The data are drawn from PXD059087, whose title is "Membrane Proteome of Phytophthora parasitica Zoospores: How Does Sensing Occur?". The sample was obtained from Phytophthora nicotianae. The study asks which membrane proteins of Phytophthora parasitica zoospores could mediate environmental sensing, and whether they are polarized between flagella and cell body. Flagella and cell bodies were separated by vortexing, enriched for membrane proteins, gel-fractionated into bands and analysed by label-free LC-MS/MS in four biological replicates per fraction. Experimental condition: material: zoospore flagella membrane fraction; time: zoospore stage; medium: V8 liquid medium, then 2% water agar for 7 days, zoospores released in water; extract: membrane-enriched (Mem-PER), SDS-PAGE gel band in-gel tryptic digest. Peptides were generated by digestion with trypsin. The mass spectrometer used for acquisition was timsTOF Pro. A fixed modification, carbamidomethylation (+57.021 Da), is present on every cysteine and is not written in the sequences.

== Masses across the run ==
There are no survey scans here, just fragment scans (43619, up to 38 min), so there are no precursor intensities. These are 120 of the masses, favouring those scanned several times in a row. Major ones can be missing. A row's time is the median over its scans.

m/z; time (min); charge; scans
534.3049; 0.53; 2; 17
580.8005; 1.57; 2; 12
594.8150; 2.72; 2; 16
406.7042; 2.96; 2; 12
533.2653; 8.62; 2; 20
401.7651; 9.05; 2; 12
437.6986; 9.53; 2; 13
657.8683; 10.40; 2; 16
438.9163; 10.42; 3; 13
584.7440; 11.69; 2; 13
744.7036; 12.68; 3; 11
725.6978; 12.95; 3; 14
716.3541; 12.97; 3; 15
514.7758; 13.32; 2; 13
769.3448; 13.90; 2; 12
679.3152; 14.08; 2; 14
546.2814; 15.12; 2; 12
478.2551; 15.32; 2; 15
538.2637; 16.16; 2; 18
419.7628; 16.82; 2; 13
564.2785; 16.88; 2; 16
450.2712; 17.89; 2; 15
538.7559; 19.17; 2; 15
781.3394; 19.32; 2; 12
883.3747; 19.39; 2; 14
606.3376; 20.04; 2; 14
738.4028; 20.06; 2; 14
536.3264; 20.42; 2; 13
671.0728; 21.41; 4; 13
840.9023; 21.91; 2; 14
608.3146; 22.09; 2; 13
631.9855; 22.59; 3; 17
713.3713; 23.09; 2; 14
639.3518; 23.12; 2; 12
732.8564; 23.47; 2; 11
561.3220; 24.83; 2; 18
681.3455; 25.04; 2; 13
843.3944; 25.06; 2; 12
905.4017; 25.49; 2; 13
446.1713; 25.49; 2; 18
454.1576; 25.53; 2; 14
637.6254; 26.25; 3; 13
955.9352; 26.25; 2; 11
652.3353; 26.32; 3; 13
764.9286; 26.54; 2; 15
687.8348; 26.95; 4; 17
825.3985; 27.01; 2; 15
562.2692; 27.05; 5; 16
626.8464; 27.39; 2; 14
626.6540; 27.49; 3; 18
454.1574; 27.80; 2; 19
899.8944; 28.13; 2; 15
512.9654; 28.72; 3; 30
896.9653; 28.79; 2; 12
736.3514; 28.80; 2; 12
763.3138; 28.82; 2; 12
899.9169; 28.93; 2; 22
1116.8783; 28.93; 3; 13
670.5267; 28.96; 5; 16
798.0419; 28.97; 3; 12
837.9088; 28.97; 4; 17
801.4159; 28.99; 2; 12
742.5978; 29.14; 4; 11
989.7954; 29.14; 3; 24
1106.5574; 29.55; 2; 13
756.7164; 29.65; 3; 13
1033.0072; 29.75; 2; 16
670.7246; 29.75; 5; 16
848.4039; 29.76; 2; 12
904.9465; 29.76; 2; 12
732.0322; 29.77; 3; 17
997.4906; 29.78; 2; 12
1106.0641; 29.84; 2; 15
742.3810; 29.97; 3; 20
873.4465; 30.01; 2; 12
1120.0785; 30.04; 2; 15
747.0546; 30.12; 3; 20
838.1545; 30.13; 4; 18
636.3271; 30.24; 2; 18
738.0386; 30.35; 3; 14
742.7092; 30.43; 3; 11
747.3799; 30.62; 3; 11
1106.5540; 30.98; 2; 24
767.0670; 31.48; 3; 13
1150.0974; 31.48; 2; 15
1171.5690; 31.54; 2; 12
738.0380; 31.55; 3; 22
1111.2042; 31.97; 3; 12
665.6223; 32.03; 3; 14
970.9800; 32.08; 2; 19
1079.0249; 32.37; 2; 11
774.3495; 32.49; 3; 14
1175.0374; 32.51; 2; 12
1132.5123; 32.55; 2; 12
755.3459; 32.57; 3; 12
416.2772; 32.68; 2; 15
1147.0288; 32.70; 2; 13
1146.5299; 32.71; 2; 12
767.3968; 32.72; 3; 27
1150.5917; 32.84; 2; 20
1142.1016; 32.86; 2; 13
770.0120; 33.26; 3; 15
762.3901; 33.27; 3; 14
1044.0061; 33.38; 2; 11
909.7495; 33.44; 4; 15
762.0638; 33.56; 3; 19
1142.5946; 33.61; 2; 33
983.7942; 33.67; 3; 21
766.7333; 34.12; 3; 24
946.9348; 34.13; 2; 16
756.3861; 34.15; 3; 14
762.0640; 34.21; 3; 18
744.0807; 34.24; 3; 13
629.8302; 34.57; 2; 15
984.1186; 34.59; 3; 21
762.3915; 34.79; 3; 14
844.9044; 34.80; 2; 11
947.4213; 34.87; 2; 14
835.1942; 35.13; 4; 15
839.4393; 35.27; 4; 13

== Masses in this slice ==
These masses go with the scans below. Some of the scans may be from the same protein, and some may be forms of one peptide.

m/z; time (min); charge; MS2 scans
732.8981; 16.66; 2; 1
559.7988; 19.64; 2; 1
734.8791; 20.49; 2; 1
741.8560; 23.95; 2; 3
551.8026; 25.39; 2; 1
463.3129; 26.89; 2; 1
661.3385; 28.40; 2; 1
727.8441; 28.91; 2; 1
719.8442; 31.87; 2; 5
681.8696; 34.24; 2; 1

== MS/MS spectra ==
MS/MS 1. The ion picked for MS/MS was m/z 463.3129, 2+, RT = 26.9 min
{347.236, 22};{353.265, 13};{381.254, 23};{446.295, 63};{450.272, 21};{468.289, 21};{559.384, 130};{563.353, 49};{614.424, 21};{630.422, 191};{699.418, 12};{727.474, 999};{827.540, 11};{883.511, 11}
Best candidate: VVPAIVSLK (prob. 99%)
Fragment matches: 446.295 = y4, 559.384 = y5, 630.422 = y6, 727.474 = y7

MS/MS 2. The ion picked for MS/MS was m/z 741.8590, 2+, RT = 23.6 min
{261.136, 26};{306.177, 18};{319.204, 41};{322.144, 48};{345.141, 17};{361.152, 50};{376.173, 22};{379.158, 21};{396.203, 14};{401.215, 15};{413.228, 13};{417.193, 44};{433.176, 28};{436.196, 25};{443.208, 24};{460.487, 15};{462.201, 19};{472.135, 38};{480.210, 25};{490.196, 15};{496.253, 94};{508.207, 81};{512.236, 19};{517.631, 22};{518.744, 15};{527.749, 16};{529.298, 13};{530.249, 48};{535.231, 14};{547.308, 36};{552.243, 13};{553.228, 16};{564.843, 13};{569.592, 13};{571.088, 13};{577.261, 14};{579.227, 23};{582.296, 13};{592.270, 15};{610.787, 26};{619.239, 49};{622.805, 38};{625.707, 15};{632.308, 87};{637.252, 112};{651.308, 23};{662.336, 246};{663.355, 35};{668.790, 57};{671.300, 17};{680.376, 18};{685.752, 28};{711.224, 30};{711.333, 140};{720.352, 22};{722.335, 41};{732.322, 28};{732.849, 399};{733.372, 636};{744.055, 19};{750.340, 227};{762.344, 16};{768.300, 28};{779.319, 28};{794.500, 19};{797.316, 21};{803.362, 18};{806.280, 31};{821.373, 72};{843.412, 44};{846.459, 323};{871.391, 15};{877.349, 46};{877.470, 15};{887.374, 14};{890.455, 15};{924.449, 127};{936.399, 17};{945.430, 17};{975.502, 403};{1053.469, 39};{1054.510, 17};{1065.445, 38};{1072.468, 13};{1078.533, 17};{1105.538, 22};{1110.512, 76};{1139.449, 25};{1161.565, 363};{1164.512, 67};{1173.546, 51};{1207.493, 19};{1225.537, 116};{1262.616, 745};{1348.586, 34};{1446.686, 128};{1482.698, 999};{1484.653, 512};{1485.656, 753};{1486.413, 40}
Best candidate: GYTGEELADEVTAK (prob. 99%)
Fragment matches: 547.308 = y5, 662.336 = y6, 733.372 = y7, 846.459 = y8, 975.502 = y9, 1161.565 = y11, 1262.616 = y12, 322.144 = b3, 379.158 = b4, 508.207 = b5, 637.252 = b6, 750.340 = b7, 821.373 = b8, 936.399 = b9, 1065.445 = b10, 1164.512 = b11, 529.298 = y5-H2O, 622.805 = y12-H2O 2+, 361.152 = b4-H2O, 490.196 = b5-H2O, 619.239 = b6-H2O, 732.322 = b7-H2O, 803.362 = b8-H2O, 480.210 = a5, 722.335 = a7, 732.849 = parent-H2O 2+, 1482.698 = parent

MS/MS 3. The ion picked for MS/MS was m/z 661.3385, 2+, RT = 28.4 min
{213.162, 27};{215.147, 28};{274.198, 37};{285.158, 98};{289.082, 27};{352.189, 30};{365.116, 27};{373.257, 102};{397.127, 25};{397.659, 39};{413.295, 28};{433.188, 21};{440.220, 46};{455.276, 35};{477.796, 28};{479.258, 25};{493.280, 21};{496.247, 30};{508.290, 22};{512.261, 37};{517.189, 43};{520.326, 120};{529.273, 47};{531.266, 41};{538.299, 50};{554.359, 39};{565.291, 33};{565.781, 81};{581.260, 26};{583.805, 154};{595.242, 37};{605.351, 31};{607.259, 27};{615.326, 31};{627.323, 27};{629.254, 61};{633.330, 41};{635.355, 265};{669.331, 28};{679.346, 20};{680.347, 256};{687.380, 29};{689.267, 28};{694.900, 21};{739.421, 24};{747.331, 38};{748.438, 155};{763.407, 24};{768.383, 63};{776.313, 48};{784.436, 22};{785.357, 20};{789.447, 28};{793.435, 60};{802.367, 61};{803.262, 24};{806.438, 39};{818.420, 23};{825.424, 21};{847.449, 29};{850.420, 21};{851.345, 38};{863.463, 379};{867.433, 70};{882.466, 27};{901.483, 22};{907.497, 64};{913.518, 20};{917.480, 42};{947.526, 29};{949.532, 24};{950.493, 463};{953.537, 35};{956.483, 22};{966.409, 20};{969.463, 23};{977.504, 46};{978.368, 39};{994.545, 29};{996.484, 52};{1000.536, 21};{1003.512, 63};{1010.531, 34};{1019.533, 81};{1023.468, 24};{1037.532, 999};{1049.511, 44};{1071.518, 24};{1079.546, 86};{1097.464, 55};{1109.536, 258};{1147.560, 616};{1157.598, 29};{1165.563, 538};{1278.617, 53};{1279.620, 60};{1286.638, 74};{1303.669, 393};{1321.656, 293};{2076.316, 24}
Best candidate: GVQSSDLDFVVR (prob. 99%)
Fragment matches: 373.257 = y3, 520.326 = y4, 635.355 = y5, 748.438 = y6, 863.463 = y7, 950.493 = y8, 1037.532 = y9, 285.158 = b3, 802.367 = b8, 1147.560 = b11, 1019.533 = y9-H2O, 669.331 = b7-H2O

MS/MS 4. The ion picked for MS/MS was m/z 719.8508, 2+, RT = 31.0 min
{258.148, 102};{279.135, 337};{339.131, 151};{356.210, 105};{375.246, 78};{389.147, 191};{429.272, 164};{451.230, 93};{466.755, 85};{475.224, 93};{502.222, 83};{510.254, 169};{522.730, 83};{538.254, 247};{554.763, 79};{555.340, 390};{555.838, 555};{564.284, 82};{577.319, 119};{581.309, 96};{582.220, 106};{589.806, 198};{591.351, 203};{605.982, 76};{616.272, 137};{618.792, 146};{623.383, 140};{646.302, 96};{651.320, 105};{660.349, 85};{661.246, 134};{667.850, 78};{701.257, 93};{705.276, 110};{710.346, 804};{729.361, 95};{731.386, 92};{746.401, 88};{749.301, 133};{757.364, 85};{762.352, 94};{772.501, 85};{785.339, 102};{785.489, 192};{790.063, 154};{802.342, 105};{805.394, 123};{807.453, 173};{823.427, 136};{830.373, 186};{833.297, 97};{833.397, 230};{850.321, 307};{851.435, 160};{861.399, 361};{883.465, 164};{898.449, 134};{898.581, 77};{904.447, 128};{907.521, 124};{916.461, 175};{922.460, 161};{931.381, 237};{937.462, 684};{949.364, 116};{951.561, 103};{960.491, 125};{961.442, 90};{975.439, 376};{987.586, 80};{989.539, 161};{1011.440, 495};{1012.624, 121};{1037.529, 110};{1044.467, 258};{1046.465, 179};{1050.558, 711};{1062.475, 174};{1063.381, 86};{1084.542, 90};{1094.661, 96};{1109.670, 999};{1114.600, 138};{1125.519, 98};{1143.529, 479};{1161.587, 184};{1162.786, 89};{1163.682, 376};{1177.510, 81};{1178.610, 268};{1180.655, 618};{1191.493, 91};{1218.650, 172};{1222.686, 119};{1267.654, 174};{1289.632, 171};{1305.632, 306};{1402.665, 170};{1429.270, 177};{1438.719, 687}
Best candidate: MEQLNLTAFEDK (prob. 99%)
Fragment matches: 538.254 = y4, 710.346 = y6, 823.427 = y7, 937.462 = y8, 1050.558 = y9, 1178.610 = y10, 589.806 = y10 2+, 389.147 = b3, 616.272 = b5, 729.361 = b6, 805.394 = y7-H2O, 1161.587 = y10-NH3, 1289.632 = y11-H2O

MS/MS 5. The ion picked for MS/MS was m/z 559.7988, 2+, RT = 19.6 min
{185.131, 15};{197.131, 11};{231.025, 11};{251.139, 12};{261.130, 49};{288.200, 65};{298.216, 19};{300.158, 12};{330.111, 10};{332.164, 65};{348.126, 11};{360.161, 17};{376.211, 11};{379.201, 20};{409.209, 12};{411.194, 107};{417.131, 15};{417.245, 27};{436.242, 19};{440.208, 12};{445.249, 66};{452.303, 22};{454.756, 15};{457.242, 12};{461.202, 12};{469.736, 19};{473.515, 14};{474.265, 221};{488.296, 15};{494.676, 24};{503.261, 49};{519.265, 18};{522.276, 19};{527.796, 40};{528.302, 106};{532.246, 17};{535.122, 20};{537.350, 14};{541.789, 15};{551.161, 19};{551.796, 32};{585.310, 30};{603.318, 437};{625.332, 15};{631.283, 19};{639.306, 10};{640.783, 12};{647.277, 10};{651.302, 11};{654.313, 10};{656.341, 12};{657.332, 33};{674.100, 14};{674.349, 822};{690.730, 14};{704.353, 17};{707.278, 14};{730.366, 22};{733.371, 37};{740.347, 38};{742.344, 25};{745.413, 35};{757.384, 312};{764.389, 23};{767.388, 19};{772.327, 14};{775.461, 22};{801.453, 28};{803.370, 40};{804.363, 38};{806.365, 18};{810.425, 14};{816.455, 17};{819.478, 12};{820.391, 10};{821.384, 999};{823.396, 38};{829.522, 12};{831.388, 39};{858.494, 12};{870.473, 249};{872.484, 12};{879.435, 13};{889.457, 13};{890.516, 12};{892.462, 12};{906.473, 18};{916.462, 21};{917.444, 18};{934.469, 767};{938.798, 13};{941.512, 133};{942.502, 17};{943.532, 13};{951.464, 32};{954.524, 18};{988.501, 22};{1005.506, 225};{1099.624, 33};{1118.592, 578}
Best candidate: IAIM[+15.9949]AEGELR (prob. 99%)
Fragment matches: 288.200 = y2, 417.245 = y3, 474.265 = y4, 603.318 = y5, 674.349 = y6, 821.384 = y7, 411.194 = y7 2+, 934.469 = y8, 1005.506 = y9, 503.261 = y9 2+, 185.131 = b2, 298.216 = b3, 445.249 = b4, 831.388 = b8, 457.242 = y4-NH3, 585.310 = y5-H2O, 656.341 = y6-H2O, 657.332 = y6-NH3, 757.384 = y7-CH4SO, 803.370 = y7-H2O, 804.363 = y7-NH3, 870.473 = y8-CH4SO, 916.462 = y8-H2O, 917.444 = y8-NH3, 941.512 = y9-CH4SO, 527.796 = parent-CH4SO 2+, 1118.592 = parent, 300.158 = int. GEL, 330.111 = int. M[+15.9949]AE-H2O, 332.164 = int. AIM[+15.9949], 348.126 = int. M[+15.9949]AE

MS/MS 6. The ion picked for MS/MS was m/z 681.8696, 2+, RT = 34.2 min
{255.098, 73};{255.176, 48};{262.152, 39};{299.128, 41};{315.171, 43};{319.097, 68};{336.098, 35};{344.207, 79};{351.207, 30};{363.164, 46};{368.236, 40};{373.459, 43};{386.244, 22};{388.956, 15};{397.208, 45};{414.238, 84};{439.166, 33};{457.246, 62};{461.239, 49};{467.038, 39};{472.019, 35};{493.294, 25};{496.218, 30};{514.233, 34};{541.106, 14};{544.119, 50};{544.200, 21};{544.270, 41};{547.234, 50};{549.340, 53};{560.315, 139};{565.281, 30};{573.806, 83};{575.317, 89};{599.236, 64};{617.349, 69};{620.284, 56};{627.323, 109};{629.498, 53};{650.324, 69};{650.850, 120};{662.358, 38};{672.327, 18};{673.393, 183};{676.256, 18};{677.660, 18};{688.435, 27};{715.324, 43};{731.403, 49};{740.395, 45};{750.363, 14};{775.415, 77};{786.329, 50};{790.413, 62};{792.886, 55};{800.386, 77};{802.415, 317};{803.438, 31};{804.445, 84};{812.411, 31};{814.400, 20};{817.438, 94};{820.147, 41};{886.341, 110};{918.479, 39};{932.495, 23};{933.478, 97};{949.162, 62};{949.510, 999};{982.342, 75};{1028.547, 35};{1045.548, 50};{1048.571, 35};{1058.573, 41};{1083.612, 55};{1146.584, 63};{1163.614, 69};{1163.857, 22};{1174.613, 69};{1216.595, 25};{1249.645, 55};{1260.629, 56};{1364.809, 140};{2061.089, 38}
Best candidate: LSNVFELVENAK (prob. 99%)
Fragment matches: 461.239 = y4, 560.315 = y5, 673.393 = y6, 949.510 = y8, 1048.571 = y9, 1249.645 = y11, 315.171 = b3, 414.238 = b4, 803.438 = b7, 932.495 = y8-NH3, 397.208 = b4-NH3, 544.270 = b5-NH3, 672.327 = b6-H2O, 386.244 = a4

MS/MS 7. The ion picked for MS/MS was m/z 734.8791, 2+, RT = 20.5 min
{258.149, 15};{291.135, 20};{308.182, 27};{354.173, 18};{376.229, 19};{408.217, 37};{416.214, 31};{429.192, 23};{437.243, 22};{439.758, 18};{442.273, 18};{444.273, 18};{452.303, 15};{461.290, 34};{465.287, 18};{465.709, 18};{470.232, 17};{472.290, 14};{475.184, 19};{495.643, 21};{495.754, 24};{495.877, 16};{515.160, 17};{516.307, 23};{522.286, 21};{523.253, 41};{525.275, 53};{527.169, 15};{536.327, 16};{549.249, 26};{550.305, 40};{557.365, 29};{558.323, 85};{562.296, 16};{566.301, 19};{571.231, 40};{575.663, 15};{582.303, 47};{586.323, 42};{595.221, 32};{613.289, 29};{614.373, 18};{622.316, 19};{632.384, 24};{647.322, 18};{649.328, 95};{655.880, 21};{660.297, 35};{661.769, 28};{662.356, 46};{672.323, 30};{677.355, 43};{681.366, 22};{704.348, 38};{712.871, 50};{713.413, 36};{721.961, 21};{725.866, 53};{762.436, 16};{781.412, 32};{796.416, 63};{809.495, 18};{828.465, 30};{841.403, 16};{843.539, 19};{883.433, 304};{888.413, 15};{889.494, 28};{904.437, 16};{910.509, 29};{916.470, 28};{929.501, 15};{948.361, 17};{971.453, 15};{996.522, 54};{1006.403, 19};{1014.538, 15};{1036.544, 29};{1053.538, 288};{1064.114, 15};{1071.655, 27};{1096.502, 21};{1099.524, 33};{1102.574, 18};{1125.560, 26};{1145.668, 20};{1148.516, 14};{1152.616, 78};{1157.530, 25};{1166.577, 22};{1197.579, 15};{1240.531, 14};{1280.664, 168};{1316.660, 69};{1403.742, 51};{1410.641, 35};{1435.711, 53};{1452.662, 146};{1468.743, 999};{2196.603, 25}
Best candidate: TSQVGISFSTASQR (prob. 99%)
Fragment matches: 562.296 = y5, 649.328 = y6, 883.433 = y8, 996.522 = y9, 1053.538 = y10, 1152.616 = y11, 1280.664 = y12, 416.214 = b4, 586.323 = b6, 1166.577 = b12, 725.866 = parent-H2O 2+, 1468.743 = parent

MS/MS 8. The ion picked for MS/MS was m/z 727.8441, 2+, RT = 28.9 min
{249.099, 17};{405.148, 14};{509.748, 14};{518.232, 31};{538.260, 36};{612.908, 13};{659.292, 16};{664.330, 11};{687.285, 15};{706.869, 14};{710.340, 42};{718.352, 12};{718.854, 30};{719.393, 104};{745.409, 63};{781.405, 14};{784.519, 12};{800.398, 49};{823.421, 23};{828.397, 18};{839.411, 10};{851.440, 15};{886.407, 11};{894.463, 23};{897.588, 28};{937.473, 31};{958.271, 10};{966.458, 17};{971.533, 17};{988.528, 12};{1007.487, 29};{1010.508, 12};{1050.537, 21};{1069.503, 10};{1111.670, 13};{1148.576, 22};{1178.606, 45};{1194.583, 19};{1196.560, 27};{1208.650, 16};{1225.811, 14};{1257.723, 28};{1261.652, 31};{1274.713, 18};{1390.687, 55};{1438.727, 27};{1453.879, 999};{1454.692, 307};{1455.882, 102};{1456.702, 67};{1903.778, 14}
Compared with scan 4, this peptide measures about 15.99 Da heavier. Shared peaks include scan 4's y4, y6, y7, y8, y9 and y10.
Best candidate: M[+15.9949]EQLNLTAFEDK (prob. 90%)
Fragment matches: 538.260 = y4, 710.340 = y6, 823.421 = y7, 937.473 = y8, 1050.537 = y9, 1178.606 = y10, 405.148 = b3, 518.232 = b4, 828.397 = b7-H2O, 718.854 = parent-H2O 2+, 1454.692 = parent

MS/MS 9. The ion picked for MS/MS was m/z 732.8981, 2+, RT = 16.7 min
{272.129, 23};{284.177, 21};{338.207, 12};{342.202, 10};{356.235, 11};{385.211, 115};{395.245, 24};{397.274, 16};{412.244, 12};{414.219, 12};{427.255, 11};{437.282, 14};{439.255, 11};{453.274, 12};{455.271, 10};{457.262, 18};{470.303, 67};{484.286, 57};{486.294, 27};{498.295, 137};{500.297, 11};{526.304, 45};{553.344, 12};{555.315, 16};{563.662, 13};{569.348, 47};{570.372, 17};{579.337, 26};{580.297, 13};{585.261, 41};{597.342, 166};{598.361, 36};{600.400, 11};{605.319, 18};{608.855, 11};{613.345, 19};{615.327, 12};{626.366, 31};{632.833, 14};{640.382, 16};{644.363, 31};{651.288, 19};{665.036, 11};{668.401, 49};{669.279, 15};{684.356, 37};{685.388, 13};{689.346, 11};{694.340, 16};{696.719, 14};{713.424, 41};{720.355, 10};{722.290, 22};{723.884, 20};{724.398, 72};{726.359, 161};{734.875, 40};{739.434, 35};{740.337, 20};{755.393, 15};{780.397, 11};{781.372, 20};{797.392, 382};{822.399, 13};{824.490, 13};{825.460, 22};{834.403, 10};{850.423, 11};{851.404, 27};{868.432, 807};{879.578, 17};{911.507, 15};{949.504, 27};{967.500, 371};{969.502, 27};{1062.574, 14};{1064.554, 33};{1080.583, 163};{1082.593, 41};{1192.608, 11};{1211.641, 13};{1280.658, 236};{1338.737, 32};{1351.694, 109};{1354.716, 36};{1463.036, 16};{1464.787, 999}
Best candidate: LAAELVAAEANQHK (prob. 99%)
Fragment matches: 284.177 = y2, 726.359 = y6, 797.392 = y7, 868.432 = y8, 967.500 = y9, 1080.583 = y10, 605.319 = y11 2+, 1280.658 = y12, 1351.694 = y13, 385.211 = b4, 498.295 = b5, 668.401 = b7, 739.434 = b8, 850.423 = y8-H2O, 851.404 = y8-NH3, 1062.574 = y10-H2O, 1192.608 = y11-NH3, 470.303 = a5, 723.884 = parent-H2O 2+, 1464.787 = parent, 342.202 = int. ELV

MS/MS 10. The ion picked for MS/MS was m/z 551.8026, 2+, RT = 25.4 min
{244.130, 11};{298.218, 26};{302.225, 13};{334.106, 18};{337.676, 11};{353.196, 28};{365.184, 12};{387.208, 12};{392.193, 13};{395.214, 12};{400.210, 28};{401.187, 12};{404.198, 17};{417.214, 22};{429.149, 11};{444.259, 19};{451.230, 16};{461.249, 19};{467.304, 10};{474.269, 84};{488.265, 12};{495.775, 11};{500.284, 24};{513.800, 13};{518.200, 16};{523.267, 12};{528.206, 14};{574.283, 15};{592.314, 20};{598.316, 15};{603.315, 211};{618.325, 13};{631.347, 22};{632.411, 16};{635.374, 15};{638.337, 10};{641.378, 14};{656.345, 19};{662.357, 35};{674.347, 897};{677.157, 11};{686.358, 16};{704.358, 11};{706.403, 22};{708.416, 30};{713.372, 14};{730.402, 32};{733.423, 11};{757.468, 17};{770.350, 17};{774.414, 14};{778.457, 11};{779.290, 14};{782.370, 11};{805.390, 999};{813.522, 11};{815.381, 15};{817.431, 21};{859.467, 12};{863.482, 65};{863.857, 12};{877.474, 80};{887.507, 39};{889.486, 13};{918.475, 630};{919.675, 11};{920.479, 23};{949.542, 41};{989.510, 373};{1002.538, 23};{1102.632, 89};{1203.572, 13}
Compared with scan 5, the neutral mass is about 15.99 Da lighter. Recurring here: scan 5's b3, y4, y5 and y6. Shifted by that mass: that scan's y7 to 805.390, y8 to 918.475, y9 to 989.510.
Best candidate: IAIMAEGELR (prob. 99%)
Fragment matches: 474.269 = y4, 603.315 = y5, 674.347 = y6, 337.676 = y6 2+, 805.390 = y7, 918.475 = y8, 989.510 = y9, 298.218 = b3, 500.284 = b5, 686.358 = b7, 656.345 = y6-H2O, 451.230 = y8-NH3 2+, 387.208 = int. AIMA

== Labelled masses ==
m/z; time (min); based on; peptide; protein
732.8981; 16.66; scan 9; LAAELVAAEANQHK; PDZ domain-containing protein C23G3.12c (A0A0W8CSV7)
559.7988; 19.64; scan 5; IAIM[+15.9949]AEGELR; ABC transporter domain-containing protein (W2NIB9)
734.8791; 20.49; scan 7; TSQVGISFSTASQR; ABC transporter domain-containing protein (W2NIB9)
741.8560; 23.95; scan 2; GYTGEELADEVTAK; ABC transporter domain-containing protein (W2NIB9)
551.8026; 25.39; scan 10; IAIMAEGELR; ABC transporter domain-containing protein (W2NIB9)
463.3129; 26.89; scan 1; VVPAIVSLK; PDZ domain-containing protein C23G3.12c (A0A0W8CSV7)
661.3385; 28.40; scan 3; GVQSSDLDFVVR; ABC transporter domain-containing protein (W2NIB9)
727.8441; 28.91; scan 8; M[+15.9949]EQLNLTAFEDK; ABC transporter domain-containing protein (W2NIB9)
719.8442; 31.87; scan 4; MEQLNLTAFEDK; ABC transporter domain-containing protein (W2NIB9)
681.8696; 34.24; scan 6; LSNVFELVENAK; ABC transporter domain-containing protein (W2NIB9)

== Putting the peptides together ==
- Scans 1 and 9: 2 peptides of PDZ domain-containing protein C23G3.12c (AM587_10008234, A0A0W8CSV7). These scans cover residues 106-119 and 129-137 of its 1124 residues.
- Scans 2, 3, 4, 5, 6, 7, 8 and 10: 6 peptides of ABC transporter domain-containing protein (L914_07844, W2NIB9). These scans cover residues 583-596, 793-806, 891-900, 1663-1674, 1677-1688 and 1915-1926 of its 1983 residues.